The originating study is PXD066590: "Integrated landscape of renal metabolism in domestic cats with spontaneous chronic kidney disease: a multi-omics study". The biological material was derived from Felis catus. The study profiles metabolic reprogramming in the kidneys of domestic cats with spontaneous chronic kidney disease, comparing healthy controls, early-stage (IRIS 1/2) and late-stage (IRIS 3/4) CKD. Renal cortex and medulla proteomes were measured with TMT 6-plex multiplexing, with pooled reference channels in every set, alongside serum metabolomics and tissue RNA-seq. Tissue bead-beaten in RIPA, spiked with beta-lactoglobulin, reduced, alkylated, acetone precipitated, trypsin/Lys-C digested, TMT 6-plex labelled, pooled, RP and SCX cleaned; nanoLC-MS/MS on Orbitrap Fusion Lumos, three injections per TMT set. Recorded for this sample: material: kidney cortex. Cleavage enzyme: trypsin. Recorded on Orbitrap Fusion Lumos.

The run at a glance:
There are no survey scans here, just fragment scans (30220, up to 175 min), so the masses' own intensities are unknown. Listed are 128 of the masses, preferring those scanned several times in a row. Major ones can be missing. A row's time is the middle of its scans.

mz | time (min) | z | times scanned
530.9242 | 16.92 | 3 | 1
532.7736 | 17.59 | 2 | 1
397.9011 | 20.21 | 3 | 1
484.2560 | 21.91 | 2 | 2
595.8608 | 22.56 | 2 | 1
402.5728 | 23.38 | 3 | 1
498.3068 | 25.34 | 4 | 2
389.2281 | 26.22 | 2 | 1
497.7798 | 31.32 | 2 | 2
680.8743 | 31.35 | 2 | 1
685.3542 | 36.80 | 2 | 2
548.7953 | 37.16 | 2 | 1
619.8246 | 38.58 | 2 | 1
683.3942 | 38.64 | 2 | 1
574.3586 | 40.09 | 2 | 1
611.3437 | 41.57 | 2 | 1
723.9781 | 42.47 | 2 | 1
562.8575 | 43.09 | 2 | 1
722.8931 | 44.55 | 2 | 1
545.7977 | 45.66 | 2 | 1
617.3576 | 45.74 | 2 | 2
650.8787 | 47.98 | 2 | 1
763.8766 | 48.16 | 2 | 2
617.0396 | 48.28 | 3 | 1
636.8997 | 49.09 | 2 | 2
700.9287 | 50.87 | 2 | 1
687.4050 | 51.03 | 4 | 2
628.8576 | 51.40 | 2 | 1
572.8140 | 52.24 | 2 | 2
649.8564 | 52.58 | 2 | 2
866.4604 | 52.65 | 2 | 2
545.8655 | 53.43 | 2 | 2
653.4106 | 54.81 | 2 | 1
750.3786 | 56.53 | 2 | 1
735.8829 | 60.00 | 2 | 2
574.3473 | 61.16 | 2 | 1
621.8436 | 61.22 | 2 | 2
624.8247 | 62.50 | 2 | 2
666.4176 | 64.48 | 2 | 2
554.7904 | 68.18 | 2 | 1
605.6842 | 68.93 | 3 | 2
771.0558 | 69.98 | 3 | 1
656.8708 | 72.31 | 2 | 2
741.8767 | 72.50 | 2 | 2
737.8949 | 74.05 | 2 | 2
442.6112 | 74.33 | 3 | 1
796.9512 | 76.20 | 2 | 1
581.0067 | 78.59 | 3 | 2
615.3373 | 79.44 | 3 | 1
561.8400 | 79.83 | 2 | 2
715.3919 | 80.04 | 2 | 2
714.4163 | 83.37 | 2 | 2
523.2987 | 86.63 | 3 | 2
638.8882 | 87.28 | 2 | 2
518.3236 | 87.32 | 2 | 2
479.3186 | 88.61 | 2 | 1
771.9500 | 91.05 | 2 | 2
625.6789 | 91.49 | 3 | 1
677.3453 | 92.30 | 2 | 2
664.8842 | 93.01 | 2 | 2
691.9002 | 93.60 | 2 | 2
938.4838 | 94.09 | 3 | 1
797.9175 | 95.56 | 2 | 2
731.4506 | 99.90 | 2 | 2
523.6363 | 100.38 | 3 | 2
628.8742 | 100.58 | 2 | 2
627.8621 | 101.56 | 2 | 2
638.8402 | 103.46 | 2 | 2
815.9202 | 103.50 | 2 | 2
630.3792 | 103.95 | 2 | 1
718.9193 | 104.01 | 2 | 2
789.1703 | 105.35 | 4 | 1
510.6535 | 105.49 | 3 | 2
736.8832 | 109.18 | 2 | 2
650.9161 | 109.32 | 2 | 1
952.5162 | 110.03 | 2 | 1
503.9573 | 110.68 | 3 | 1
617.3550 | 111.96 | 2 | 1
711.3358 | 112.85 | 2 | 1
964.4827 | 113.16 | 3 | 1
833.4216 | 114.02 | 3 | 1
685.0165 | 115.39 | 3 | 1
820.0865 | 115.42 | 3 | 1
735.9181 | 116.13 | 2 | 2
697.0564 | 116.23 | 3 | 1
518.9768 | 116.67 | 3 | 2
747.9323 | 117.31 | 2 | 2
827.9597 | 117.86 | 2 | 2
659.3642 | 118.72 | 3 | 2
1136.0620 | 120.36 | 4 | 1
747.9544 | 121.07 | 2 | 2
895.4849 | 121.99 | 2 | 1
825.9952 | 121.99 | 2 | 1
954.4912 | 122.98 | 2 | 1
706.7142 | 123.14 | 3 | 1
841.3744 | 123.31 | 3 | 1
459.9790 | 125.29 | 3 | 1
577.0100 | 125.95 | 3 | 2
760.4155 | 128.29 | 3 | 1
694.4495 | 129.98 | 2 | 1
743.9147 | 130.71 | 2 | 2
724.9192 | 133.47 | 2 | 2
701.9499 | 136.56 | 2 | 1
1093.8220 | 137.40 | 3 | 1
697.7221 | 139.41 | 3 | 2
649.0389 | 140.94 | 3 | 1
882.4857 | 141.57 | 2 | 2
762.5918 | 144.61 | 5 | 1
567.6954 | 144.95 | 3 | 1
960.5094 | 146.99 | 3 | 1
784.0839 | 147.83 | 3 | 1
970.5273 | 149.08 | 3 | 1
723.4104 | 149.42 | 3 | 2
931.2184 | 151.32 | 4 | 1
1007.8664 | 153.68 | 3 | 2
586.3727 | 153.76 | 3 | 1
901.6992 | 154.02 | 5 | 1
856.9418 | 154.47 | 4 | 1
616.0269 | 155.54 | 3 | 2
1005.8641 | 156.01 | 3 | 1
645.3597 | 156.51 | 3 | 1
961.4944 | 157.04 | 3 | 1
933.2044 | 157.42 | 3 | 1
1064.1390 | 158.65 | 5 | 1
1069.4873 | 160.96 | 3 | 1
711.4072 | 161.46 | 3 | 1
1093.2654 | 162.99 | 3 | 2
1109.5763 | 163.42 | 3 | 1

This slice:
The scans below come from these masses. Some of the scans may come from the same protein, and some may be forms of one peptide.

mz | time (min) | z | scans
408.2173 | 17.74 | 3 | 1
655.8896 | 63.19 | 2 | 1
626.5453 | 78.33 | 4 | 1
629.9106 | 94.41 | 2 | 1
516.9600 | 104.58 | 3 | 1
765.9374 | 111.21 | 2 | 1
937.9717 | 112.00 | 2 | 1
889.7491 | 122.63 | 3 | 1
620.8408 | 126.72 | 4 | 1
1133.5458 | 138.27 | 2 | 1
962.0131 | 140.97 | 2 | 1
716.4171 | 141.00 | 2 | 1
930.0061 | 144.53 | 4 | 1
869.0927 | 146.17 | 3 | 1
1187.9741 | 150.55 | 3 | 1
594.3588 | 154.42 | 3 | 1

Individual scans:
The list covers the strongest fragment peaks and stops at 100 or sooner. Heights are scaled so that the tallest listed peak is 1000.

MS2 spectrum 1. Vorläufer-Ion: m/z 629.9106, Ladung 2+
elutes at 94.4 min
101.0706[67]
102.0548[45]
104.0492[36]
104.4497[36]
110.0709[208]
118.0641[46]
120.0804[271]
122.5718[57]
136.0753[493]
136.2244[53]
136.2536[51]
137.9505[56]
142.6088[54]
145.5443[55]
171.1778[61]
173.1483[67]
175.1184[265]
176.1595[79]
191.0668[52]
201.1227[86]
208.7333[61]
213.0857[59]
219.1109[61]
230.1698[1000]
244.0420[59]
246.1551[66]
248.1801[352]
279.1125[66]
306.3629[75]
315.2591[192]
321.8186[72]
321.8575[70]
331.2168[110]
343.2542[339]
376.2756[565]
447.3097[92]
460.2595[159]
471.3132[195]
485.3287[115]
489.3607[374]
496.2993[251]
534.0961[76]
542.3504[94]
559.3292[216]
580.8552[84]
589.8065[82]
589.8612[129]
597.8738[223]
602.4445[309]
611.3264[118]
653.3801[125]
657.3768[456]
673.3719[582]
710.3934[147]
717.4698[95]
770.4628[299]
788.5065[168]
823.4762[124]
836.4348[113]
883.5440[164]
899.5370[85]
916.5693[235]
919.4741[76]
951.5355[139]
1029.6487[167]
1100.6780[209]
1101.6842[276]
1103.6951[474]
Peak identities:
y1+ +K(tmt) 376.2756
y2+ +L 489.3607
y3+ +I 602.4445
y4+ +D 717.4698
y5+ +A 788.5065
y6+ +Q 916.5693
b1+ +(tmt)-I 343.2542
b2+ +Q 471.3132
b3+ +A 542.3504
b4+ +D 657.3768
b5+ +I 770.4628
b6+ +L 883.5440
y6-NH3+ 899.5370
a1+ 315.2591
Q immonium 101.0706
cleaved tag 230.1698
ID: (tmt)-IQADILK(tmt) (very high, 99%)
Another precursor seems to contribute: (tmt)-TEVNYTQLVDLHAR (3+), giving y1+ 175.1184, y2+ 246.1551, b2+ 460.2595, y4+ 496.2993, b3+ 559.3292, y5+ 611.3264, b4+ 673.3719, y6+ 710.3934, y7+ 823.4762, b5+ 836.4348, y8+ 951.5355

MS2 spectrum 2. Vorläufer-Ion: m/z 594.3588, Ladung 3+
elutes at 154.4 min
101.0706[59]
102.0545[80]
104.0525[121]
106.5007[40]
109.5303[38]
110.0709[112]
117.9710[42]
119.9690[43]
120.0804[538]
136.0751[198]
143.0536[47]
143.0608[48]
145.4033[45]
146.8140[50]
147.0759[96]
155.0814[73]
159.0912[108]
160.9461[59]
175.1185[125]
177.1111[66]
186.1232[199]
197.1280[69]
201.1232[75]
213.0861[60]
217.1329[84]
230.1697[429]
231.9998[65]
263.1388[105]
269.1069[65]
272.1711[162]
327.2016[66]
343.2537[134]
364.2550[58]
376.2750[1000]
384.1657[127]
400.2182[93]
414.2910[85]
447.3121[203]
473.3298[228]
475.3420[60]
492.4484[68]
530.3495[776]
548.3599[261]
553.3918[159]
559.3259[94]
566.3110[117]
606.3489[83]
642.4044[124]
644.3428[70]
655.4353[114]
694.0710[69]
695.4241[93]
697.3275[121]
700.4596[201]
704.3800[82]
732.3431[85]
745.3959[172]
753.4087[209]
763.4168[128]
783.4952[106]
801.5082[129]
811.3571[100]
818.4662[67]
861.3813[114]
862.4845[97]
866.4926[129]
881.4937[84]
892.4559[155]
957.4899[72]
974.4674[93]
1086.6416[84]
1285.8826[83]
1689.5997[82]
Peak identities:
y1+ +K(tmt) 376.2750
y2+ +A 447.3121
y3+ +T 548.3599
y4+ +F 695.4241
y6+ +DA 881.4937
b1+ +(tmt)-L 343.2537
b3+ +PI 553.3918
b4+ +F 700.4596
b5+ +T 801.5082
b8+ +VDA 1086.6416
y3-H2O+ 530.3495
b5-H2O+ 783.4952
F immonium 120.0804
cleaved tag 230.1697
ID: (tmt)-LPIFTVDAFTAK(tmt) (very high, 99%)

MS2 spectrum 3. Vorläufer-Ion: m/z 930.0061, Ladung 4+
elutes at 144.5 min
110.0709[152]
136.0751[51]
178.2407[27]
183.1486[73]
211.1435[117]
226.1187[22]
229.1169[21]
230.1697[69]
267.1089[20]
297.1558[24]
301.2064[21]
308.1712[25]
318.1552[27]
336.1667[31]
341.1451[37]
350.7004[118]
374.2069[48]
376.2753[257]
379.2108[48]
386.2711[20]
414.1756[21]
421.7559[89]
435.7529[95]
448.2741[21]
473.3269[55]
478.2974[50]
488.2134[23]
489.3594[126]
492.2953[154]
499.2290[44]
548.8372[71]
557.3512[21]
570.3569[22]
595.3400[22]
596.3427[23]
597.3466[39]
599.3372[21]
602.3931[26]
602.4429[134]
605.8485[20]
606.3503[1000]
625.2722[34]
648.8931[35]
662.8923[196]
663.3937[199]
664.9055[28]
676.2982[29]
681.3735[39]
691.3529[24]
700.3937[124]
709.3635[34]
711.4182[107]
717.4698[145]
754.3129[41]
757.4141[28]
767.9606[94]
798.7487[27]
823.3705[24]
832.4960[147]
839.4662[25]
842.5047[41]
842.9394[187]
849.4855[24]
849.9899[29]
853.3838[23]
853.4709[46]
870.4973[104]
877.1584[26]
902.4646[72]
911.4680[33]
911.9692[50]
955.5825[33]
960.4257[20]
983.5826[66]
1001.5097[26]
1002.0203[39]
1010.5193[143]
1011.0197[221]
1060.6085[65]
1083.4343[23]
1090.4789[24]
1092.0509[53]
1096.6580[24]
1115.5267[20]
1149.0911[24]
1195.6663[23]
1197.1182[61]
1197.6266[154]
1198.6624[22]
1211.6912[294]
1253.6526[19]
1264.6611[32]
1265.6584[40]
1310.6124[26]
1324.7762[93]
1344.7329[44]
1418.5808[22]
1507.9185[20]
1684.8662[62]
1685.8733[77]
Peak identities:
y1+ +K(tmt) 376.2753
y2+ +I 489.3594
y3+ +L 602.4429
y4+ +D 717.4698
y5+ +D 832.4960
y7+ +EV 1060.6085
y8++ +H 599.3372
y9+ +F 1344.7329
y12+ +PQD 1684.8662
y12++ 842.9394
y13++ +H 911.4680
y15++ +PT 1010.5193
y16++ +Y 1092.0509
y18++ +PL 1197.1182
y19++ +L 1253.6526
b1+ +(tmt)-R 386.2711
b4+ +AQD 700.3937
b4++ 350.7004
b5+ +G 757.4141
b5++ 379.2108
b6+ +I 870.4973
b6++ 435.7529
b7+ +I 983.5826
b7++ 492.2953
b8+ +L 1096.6580
b8++ 548.8372
b9+ +D 1211.6912
b9++ 606.3503
b10+ +L 1324.7762
b10++ 662.8923
b11++ +P 711.4182
b12++ +L 767.9606
b13++ +Y 849.4855
y13-H2O++ 902.4646
y15-H2O++ 1001.5097
b6-NH3+ 853.4709
b9-H2O++ 597.3466
a6+ 842.5047
a7+ 955.5825
internal LP-CO 183.1486
internal LP 211.1435
internal PQ 226.1187
internal LD 229.1169
internal HE 267.1089
internal PTH-H2O 318.1552
internal PTH 336.1667
internal PQD 341.1451
internal PLY 374.2069
internal FHE 414.1756
internal PQDF 488.2134
internal YPTH 499.2290
internal PQDFH 625.2722
internal PLYPTH 709.3635
internal PQDFHE 754.3129
H immonium 110.0709
Y immonium 136.0751
cleaved tag 230.1697
b10++ 13C 663.3937
b13++ 13C 849.9899
y13++ 13C 911.9692
y15-H2O++ 13C 1002.0203
y15++ 13C 1011.0197
y18++ 13C 1197.6266
y12+ 13C 1685.8733
ID: (tmt)-RAQDGIILDLPLYPTHPQDFHEVDDLIK(tmt) (very high, 99%)

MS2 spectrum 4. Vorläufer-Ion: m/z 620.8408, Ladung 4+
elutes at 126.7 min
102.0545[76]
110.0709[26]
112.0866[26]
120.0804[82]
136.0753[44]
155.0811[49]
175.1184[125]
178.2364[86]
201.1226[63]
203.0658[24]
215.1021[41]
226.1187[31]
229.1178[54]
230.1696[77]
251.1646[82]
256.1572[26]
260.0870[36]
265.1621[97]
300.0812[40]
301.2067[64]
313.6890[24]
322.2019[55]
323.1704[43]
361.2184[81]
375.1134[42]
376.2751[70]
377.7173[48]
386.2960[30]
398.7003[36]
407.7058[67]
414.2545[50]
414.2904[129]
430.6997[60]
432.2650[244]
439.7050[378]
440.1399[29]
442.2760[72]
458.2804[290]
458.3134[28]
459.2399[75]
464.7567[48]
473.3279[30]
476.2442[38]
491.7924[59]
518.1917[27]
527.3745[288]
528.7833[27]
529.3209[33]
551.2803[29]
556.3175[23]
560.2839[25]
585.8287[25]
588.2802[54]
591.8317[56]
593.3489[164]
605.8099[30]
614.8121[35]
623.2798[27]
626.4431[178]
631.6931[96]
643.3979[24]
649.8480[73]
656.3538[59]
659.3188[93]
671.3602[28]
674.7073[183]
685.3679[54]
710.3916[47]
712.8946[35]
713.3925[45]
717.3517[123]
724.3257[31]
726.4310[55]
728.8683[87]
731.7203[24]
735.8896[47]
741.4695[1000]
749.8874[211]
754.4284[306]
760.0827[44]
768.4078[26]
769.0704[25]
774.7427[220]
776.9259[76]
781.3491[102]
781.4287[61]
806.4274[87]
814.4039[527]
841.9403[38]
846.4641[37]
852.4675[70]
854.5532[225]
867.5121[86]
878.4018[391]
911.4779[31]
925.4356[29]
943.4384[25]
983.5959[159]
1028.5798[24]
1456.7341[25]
Peak identities:
y1+ +R 175.1184
y4+ +PGL 442.2760
y9++ 491.7924
y10++ +E 556.3175
y11++ +A 591.8317
y12++ +E 656.3538
y13++ +L 712.8946
y14++ +Q 776.9259
y17+++ +ALR 631.6931
y18+++ +E 674.7073
b2+ +(tmt)-ND 459.2399
b3+ +E 588.2802
b4+ +A 659.3188
b6++ +LR 464.7567
b7++ +Q 528.7833
b9++ +LE 649.8480
b10++ +A 685.3679
b11++ +E 749.8874
b12++ +L 806.4274
b13++ +A 841.9403
b18+++ 731.7203
y6-NH3+ 710.3916
y7-NH3+ 781.4287
y8-NH3+ 852.4675
y14-NH3++ 768.4078
y15-NH3++ 846.4641
b6-NH3+ 911.4779
a3+ 560.2839
E immonium 102.0545
R-NH3 immonium 112.0866
cleaved tag 230.1696
y13++ 13C 713.3925
ID: (tmt)-NDEALRQLEAELAAERPGLR (very high, 99%)

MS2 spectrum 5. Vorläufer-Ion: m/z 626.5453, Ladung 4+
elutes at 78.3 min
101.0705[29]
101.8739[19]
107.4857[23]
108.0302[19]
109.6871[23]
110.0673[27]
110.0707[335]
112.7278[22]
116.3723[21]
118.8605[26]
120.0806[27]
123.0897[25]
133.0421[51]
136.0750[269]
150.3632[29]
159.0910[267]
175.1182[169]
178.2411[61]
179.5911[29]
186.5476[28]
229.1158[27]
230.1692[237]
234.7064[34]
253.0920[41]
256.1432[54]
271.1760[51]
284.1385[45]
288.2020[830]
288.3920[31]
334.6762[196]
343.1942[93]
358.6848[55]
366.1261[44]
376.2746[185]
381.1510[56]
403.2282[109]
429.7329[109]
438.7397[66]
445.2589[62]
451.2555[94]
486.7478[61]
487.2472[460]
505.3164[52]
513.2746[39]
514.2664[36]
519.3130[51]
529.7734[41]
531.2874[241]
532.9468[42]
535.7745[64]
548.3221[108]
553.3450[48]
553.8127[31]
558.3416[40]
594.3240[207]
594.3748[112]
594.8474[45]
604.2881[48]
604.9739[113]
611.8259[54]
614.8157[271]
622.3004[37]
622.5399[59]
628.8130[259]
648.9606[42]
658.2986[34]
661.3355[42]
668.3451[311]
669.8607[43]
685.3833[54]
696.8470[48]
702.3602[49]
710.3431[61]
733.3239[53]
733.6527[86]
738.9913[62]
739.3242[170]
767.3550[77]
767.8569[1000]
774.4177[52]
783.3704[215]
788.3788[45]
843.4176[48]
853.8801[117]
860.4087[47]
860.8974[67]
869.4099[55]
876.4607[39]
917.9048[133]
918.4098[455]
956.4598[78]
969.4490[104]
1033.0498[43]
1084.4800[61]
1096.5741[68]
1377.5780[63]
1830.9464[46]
Peak identities:
y1+ +R 175.1182
y2+ +L 288.2020
y3+ +D 403.2282
y4+ +Q 531.2874
y5+ +H 668.3451
y5++ 334.6762
y6+ +D 783.3704
y7+ +W 969.4490
y8+ +D 1084.4800
b2+ +(tmt)-SQ 445.2589
b4+ +QE 702.3602
b5++ +R 429.7329
b6++ +D 487.2472
b7++ +P 535.7745
b8++ +W 628.8130
b9++ +Y 710.3431
b10++ +D 767.8569
b11++ +W 860.8974
b12++ +D 918.4098
b13+++ +H 658.2986
b15+++ +QD 739.3242
y2-NH3+ 271.1760
y4-H2O+ 513.2746
b6-NH3+ 956.4598
internal DL 229.1158
internal DH 253.0920
internal PW-CO 256.1432
internal PW 284.1385
internal DHQ 381.1510
Q immonium 101.0705
H immonium 110.0707
Y immonium 136.0750
W immonium 159.0910
cleaved tag 230.1692
ID: (tmt)-SQQERDPWYDWDHQDLR (very high, 99%)

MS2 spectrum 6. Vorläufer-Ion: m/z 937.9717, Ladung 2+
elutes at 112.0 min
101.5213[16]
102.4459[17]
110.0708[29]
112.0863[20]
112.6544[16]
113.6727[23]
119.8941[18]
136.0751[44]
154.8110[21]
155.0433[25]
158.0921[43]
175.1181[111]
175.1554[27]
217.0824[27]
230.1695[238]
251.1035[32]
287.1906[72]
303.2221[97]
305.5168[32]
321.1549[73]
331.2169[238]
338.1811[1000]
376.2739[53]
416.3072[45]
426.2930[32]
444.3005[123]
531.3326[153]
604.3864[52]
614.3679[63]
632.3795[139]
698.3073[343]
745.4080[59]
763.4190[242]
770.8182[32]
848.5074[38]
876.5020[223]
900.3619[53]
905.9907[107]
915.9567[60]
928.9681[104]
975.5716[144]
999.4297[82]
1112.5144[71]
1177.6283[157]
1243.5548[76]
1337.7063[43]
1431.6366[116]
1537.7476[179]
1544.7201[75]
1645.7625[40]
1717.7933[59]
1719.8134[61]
Peak identities:
y1+ +R 175.1181
y2+ +Y 338.1811
y6+ 698.3073
y8+ +SD 900.3619
y9+ +V 999.4297
y10+ +I 1112.5144
y11+ +M 1243.5548
y13+ +ST 1431.6366
y14+ +L 1544.7201
b1+ +(tmt)-T 331.2169
b2+ +L 444.3005
b3+ +S 531.3326
b4+ +T 632.3795
b5+ +M 763.4190
b6+ +I 876.5020
b7+ +V 975.5716
b9+ +SD 1177.6283
b13+ 1537.7476
y1-NH3+ 158.0921
y2-NH3+ 321.1549
b2-H2O+ 426.2930
b4-H2O+ 614.3679
b5-H2O+ 745.4080
a1+ 303.2221
a2+ 416.3072
a4+ 604.3864
a6+ 848.5074
p-H2O++ 928.9681
internal DT 217.0824
R-NH3 immonium 112.0863
Y immonium 136.0751
cleaved tag 230.1695
ID: (tmt)-TLSTMIVSDTSGDYR (very high, 99%)

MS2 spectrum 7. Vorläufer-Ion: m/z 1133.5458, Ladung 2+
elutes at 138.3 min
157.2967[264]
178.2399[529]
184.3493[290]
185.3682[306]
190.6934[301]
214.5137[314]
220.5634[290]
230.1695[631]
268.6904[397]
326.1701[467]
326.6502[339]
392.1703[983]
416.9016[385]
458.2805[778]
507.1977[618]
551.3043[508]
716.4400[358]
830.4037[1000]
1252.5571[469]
Peak identities:
y3+ +GC(cam)R 392.1703
y4+ +D 507.1977
y11+ 1252.5571
b2+ +(tmt)-LD 458.2805
b5+ +QED 830.4037
internal PID 326.1701
cleaved tag 230.1695
ID: (tmt)-LDQEDALLGSYPIDDGC(cam)R (high, 90%)

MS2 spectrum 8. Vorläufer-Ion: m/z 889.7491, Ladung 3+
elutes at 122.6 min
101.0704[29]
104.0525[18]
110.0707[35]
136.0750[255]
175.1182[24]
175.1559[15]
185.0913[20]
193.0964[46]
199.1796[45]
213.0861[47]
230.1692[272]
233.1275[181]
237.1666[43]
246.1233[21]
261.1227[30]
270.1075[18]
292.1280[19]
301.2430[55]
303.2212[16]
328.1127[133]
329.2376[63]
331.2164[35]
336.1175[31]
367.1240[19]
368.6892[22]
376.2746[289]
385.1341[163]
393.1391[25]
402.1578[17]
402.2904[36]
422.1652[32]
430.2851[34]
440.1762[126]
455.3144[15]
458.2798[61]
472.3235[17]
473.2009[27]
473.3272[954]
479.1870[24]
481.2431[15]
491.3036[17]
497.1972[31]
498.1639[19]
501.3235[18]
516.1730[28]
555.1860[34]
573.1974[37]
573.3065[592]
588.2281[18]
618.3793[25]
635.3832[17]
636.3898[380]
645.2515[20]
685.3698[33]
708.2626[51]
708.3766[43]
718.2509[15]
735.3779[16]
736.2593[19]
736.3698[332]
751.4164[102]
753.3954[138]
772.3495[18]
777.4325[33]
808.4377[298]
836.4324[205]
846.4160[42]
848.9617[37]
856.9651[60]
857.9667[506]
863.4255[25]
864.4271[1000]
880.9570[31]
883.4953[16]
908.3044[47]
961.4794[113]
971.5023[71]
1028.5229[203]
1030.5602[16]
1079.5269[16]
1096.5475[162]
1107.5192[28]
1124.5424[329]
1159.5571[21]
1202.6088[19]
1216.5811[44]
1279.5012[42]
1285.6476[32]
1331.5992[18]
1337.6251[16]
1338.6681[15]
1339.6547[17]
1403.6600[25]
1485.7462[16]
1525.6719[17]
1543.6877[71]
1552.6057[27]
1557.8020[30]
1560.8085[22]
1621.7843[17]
Peak identities:
y1+ +K(tmt) 376.2746
y2+ +P 473.3272
y2++ 237.1666
y3+ +Y 636.3898
y4+ +D 751.4164
y5+ +G 808.4377
y6+ +Y 971.5023
y7+ +G 1028.5229
y8+ +M 1159.5571
y9+ +G 1216.5811
y10+ +D 1331.5992
y12+ +PD 1543.6877
y12++ 772.3495
b1+ +(tmt)-V 329.2376
b2+ +E 458.2798
b3+ +D 573.3065
b4+ +Y 736.3698
b5+ +Q 864.4271
b6+ +P 961.4794
b7+ +Y 1124.5424
y2-H2O+ 455.3144
y3-H2O+ 618.3793
y12-H2O+ 1525.6719
b5-H2O+ 846.4160
b7-NH3+ 1107.5192
a1+ 301.2430
a2+ 430.2851
a4+ 708.3766
a5+ 836.4324
a7+ 1096.5475
internal PD-CO 185.0913
internal PD 213.0861
internal PY-CO 233.1275
internal PY 261.1227
internal YQ 292.1280
internal PDD 328.1127
internal YGD 336.1175
internal PDDG 385.1341
internal GYGD 393.1391
internal PYPD 473.2009
internal PDDGM 516.1730
internal PDDGMG 573.1974
internal PYPDD 588.2281
internal PYPDDG 645.2515
Q immonium 101.0704
M immonium 104.0525
Y immonium 136.0750
cleaved tag 230.1692
ID: (tmt)-VEDYQPYPDDGMGYGDYPK(tmt) (very high, 99%)

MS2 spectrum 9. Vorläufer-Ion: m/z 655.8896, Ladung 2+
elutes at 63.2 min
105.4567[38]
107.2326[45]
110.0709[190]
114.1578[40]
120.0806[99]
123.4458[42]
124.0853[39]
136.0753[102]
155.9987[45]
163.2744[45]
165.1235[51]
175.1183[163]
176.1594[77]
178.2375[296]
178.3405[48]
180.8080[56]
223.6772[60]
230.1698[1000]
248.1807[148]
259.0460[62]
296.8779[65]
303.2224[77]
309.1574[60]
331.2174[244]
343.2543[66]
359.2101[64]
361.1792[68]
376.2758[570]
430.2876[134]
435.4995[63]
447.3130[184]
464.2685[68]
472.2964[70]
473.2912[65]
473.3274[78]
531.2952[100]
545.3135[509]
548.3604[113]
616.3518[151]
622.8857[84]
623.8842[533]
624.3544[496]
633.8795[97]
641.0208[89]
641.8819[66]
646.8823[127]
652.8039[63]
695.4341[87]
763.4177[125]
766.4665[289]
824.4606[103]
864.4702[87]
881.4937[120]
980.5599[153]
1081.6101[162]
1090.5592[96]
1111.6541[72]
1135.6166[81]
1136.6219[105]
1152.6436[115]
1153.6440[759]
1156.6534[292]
Compared with scan 2, this peptide measures about 470.29 Da lighter. The peaks in common include scan 2's y1+, y2+, y3+, y4+ and y6+. Shifted by that mass: that scan's b5+ to 331.2174 (b1+ here), b8+ to 616.3518 (b4+ here).
Peak identities:
y1+ +K(tmt) 376.2758
y2+ +A 447.3130
y3+ +T 548.3604
y4+ +F 695.4341
y5+ +A 766.4665
y6+ +D 881.4937
y7+ +V 980.5599
b1+ +(tmt)-T 331.2174
b2+ +V 430.2876
b3+ +D 545.3135
b4+ +A 616.3518
b5+ +F 763.4177
b6+ +T 864.4702
a1+ 303.2224
p-H2O++ 646.8823
F immonium 120.0806
cleaved tag 230.1698
ID: (tmt)-TVDAFTAK(tmt) (very high, 99%)

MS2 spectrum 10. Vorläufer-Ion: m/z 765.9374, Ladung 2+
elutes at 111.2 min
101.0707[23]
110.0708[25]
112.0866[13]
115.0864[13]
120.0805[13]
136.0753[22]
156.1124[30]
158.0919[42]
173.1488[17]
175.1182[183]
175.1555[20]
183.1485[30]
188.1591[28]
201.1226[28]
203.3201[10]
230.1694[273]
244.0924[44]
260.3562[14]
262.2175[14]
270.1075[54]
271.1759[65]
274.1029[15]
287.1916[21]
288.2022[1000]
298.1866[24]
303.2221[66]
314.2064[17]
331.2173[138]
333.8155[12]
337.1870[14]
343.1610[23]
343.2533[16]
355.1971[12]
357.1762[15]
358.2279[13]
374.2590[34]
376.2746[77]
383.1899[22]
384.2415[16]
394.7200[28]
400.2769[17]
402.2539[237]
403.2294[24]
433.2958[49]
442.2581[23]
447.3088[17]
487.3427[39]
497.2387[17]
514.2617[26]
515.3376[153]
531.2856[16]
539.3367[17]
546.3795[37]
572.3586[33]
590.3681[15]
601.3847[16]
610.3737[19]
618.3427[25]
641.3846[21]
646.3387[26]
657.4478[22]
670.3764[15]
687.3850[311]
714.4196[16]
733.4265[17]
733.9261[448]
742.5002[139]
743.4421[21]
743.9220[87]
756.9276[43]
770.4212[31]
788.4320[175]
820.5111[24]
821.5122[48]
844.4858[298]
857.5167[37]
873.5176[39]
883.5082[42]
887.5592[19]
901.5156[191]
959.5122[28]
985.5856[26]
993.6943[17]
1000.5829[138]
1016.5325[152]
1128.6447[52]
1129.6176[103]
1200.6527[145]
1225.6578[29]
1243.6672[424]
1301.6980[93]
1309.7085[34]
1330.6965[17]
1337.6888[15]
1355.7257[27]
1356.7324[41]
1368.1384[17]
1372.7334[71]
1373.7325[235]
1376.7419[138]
Peak identities:
y1+ +R 175.1182
y2+ +I 288.2022
y3+ +D 403.2294
y4+ +Q 531.2856
y6+ +LV 743.4421
y7+ +T 844.4858
y8+ +D 959.5122
y9+ +G 1016.5325
y10+ +I 1129.6176
y11+ +A 1200.6527
b1+ +(tmt)-T 331.2173
b2+ +A 402.2539
b3+ +I 515.3376
b4+ +G 572.3586
b5+ +D 687.3850
b6+ +T 788.4320
b7+ +L 901.5156
b8+ +V 1000.5829
b9+ +Q 1128.6447
b10+ +D 1243.6672
y1-NH3+ 158.0919
y2-NH3+ 271.1759
y4-NH3+ 514.2617
b2-H2O+ 384.2415
b6-H2O+ 770.4212
b7-H2O+ 883.5082
b10-H2O+ 1225.6578
a1+ 303.2221
a2+ 374.2590
a3+ 487.3427
a7+ 873.5176
p-H2O++ 756.9276
internal QD 244.0924
internal GDT 274.1029
internal TLV 314.2064
internal VQD 343.1610
internal QDI 357.1762
Q immonium 101.0707
R-NH3 immonium 112.0866
cleaved tag 230.1694
ID: (tmt)-TAIGDTLVQDIR (very high, 99%)

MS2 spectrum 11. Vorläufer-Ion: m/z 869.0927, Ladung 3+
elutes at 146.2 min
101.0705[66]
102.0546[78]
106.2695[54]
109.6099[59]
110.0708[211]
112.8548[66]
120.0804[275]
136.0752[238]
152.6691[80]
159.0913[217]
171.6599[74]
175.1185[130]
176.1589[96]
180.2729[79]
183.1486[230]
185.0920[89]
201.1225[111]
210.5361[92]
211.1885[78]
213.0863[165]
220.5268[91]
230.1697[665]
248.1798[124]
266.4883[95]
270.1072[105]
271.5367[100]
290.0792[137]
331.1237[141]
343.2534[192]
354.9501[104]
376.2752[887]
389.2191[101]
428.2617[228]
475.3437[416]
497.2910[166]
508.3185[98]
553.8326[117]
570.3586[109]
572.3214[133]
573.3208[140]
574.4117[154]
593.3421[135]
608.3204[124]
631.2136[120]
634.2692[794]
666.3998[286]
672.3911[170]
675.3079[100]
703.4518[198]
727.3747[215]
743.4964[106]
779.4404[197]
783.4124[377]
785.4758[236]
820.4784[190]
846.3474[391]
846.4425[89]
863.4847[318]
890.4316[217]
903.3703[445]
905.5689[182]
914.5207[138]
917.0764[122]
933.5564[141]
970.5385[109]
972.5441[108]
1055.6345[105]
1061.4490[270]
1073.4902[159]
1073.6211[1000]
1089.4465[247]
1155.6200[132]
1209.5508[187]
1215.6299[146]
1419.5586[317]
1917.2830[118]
Peak identities:
y1+ +R 175.1185
y4+ +VGP 428.2617
y7+ +PSD 727.3747
y8+ +Y 890.4316
y11+ +GFD 1209.5508
b1+ +(tmt)-L 343.2534
b4+ +PPE 666.3998
b6+ +PG 820.4784
b7+ +L 933.5564
a7+ 905.5689
E immonium 102.0546
F immonium 120.0804
Y immonium 136.0752
cleaved tag 230.1697
ID: (tmt)-LPPEPGLPDSYGFDYPSDVGPR picked at isotope +1 (high, 90%)

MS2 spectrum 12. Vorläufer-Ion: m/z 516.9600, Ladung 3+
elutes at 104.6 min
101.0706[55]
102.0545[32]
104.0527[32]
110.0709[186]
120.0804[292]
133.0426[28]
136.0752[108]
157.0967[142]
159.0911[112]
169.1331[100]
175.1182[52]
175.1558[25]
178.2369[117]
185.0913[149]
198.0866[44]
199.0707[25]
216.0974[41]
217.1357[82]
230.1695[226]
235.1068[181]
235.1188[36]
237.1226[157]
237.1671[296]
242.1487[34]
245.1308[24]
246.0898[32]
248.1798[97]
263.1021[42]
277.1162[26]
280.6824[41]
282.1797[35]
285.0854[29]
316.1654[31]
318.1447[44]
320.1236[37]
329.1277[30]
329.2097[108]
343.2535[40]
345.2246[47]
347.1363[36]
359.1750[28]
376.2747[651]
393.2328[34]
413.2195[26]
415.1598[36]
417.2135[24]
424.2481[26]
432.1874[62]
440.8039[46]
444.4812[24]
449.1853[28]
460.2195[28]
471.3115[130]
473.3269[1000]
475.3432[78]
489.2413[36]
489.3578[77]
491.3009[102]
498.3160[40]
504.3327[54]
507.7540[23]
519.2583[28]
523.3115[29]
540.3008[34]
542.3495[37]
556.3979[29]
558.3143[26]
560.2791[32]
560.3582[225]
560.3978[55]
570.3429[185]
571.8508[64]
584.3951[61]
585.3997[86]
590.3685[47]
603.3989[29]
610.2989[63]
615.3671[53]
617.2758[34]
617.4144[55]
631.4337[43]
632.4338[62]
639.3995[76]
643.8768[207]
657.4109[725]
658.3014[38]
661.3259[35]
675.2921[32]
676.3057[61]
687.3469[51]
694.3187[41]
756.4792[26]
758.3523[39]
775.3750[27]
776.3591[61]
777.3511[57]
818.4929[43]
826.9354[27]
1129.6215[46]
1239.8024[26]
Peak identities: -
ID: none found

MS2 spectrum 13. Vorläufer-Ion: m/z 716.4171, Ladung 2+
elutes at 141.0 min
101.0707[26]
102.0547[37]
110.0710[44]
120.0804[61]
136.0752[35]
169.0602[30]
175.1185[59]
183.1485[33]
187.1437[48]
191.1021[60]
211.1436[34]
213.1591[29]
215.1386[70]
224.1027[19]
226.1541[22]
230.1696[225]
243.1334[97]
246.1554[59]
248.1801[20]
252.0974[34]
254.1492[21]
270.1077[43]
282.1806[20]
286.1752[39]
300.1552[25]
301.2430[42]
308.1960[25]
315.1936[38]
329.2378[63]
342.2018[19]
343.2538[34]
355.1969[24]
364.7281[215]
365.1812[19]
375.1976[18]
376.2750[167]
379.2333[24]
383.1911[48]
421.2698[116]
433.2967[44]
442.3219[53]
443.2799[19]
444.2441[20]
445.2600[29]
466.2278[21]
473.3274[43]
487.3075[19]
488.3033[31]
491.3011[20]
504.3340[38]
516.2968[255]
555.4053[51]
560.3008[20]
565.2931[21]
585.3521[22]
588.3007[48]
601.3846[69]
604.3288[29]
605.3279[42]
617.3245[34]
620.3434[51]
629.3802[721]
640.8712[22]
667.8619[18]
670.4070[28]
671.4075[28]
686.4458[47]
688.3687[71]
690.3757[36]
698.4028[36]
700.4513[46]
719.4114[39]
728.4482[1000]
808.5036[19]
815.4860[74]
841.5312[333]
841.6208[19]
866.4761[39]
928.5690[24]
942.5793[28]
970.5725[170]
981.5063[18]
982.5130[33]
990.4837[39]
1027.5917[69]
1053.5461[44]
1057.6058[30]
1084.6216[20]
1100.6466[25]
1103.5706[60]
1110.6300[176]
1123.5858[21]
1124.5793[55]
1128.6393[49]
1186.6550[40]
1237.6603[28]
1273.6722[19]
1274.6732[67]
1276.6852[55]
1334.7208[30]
Peak identities:
y2+ +TA 191.1021
b3+ +(tmt)-GGT 445.2600
b4+ +A 516.2968
b5+ +I 629.3802
b6+ +V 728.4482
b7+ +L 841.5312
b8+ +E 970.5725
b9+ +G 1027.5917
b10+ +T 1128.6393
y3-H2O+ 286.1752
y5-H2O+ 444.2441
b10-H2O+ 1110.6300
a4+ 488.3033
a5+ 601.3846
a6+ 700.4513
a8+ 942.5793
a10+ 1100.6466
internal TL-CO 187.1437
internal IV 213.1591
internal TL 215.1386
internal LE 243.1334
internal LEG 300.1552
internal VLE 342.2018
E immonium 102.0547
cleaved tag 230.1696
ID: (tmt)-GGTAIVLEGTLTA (very high, 99%)

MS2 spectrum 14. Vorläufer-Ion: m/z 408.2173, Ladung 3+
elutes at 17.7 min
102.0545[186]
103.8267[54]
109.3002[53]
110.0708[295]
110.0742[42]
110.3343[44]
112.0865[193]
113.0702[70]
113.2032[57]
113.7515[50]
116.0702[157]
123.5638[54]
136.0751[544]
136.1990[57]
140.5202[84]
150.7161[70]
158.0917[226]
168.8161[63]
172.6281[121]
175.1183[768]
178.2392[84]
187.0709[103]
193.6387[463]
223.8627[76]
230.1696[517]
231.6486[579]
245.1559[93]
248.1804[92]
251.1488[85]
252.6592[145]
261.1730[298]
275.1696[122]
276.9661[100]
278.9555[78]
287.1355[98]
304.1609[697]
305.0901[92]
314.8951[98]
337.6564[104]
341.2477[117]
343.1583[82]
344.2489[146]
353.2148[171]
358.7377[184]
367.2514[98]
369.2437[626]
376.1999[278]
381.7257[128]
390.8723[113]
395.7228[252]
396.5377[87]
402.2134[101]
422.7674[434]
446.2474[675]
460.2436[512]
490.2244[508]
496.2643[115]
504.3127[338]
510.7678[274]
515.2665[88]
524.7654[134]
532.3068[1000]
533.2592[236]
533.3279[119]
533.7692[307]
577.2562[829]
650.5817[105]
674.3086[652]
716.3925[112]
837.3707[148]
Peak identities:
y1+ +R 175.1183
y2+ +E 304.1609
y4+ +GE 490.2244
y5+ +S 577.2562
y6+ +P 674.3086
y6++ 337.6564
y7+ +Y 837.3707
b1++ +(tmt)-R 193.6387
b2++ +Y 275.1696
b5++ +PSG 395.7228
b6++ +E 460.2436
b7++ +E 524.7654
y1-NH3+ 158.0917
y2-NH3+ 287.1355
b2-NH3+ 532.3068
b4-NH3+ 716.3925
p-H2O+++ 402.2134
internal GE 187.0709
E immonium 102.0545
R-NH3 immonium 112.0865
Y immonium 136.0751
cleaved tag 230.1696
ID: (tmt)-RYPSGEER (very high, 99%)

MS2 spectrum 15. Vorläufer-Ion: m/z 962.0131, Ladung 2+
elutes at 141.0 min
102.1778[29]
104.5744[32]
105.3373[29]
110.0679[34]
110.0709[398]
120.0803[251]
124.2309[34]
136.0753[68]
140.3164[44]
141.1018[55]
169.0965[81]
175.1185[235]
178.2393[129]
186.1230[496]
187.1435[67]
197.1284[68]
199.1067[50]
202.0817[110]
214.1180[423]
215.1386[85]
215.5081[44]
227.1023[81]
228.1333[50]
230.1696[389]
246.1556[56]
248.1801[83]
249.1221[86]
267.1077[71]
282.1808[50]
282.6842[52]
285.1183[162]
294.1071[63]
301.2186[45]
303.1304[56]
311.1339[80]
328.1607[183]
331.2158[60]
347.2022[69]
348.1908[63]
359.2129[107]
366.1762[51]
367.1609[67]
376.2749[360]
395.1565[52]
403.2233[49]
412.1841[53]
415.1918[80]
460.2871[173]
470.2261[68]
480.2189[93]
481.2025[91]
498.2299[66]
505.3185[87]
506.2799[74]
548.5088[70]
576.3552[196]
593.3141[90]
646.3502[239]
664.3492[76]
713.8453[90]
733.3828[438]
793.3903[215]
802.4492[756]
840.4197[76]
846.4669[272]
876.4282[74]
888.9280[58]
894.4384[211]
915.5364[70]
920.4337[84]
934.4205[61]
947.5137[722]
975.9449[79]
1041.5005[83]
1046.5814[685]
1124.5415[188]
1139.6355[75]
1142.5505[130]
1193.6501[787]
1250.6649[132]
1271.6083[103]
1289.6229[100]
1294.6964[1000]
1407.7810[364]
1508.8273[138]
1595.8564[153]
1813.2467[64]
Peak identities:
y1+ +R 175.1185
y2+ +A 246.1556
y3+ +T 347.2022
y4+ +L 460.2871
y6+ +GE 646.3502
y7+ +S 733.3828
y8+ +L 846.4669
y9+ +T 947.5137
y10+ +V 1046.5814
y11+ +F 1193.6501
y12+ +T 1294.6964
y13+ +L 1407.7810
y14+ +T 1508.8273
y15+ +S 1595.8564
b2+ +NV 214.1180
b3+ +N 328.1607
b4+ +S 415.1918
b3-NH3+ 311.1339
b5-H2O+ 498.2299
a2+ 186.1230
internal TL-CO 187.1435
internal TL-H2O 197.1284
internal NS 202.0817
internal TL 215.1386
internal TF 249.1221
internal NST-H2O 285.1183
internal NST 303.1304
internal TFV 348.1908
F immonium 120.0803
ID: NVNSTLTFVTLSGELTAR (very high, 99%)

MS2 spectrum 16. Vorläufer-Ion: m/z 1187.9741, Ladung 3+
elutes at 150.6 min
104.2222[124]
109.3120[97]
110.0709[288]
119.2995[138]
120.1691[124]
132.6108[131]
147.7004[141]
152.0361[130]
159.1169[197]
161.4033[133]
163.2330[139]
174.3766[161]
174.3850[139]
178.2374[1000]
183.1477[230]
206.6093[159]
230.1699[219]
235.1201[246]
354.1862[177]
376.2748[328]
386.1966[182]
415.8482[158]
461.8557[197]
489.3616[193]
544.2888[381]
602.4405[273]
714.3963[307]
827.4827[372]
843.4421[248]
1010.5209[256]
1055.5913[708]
Peak identities:
y1+ +K(tmt) 376.2748
y2+ +I 489.3616
y3+ +L 602.4405
y15++ 1010.5209
b3+ +(tmt)-AQD 544.2888
b5+ +GI 714.3963
b6+ +I 827.4827
b8+ +LD 1055.5913
internal HP 235.1201
H immonium 110.0709
cleaved tag 230.1699
ID: (tmt)-AQDGIILDLPLYPTHPQDFHEVDDLIK(tmt) picked at isotope +1 (high, 90%)

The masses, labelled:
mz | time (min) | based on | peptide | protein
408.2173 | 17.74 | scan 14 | (tmt)-RYPSGEER | NDUFS8
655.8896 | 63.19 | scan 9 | (tmt)-TVDAFTAK(tmt) | PBLD
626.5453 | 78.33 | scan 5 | (tmt)-SQQERDPWYDWDHQDLR | NMRK1
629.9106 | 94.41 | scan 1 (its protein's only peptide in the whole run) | (tmt)-IQADILK(tmt) | NTF3 (rests on one peptide)
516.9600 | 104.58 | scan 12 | no label | -
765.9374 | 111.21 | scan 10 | (tmt)-TAIGDTLVQDIR | PBLD
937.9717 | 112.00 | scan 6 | (tmt)-TLSTMIVSDTSGDYR | PPP3CB
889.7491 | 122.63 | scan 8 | (tmt)-VEDYQPYPDDGMGYGDYPK(tmt) | NMRK1
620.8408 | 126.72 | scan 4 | (tmt)-NDEALRQLEAELAAERPGLR | SPR
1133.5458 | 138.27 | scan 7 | (tmt)-LDQEDALLGSYPIDDGC(cam)R | TBCB
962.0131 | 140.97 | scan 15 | NVNSTLTFVTLSGELTAR | PBLD
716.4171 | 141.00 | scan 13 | (tmt)-GGTAIVLEGTLTA | PBLD
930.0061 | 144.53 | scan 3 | (tmt)-RAQDGIILDLPLYPTHPQDFHEVDDLIK(tmt) | PBLD
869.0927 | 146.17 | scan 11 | (tmt)-LPPEPGLPDSYGFDYPSDVGPR picked at isotope +1 | RRM domain-containing protein (A0ABI7ZB41)
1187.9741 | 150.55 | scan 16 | (tmt)-AQDGIILDLPLYPTHPQDFHEVDDLIK(tmt) picked at isotope +1 | PBLD
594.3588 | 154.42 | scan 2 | (tmt)-LPIFTVDAFTAK(tmt) | PBLD

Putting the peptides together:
- Scans 2, 3, 9, 10, 13, 15 and 16: 7 peptides of Phenazine biosynthesis like protein domain containing (PBLD, A0ABI7ZBV2). These scans cover residues 3-14, 96-153 and 276-288 of its 288 residues.
- Scans 5 and 8: 2 peptides of Complex I-ASHI (NMRK1, A0ABI7YWV1). These scans cover residues 104-122 and 127-143 of its 231 residues.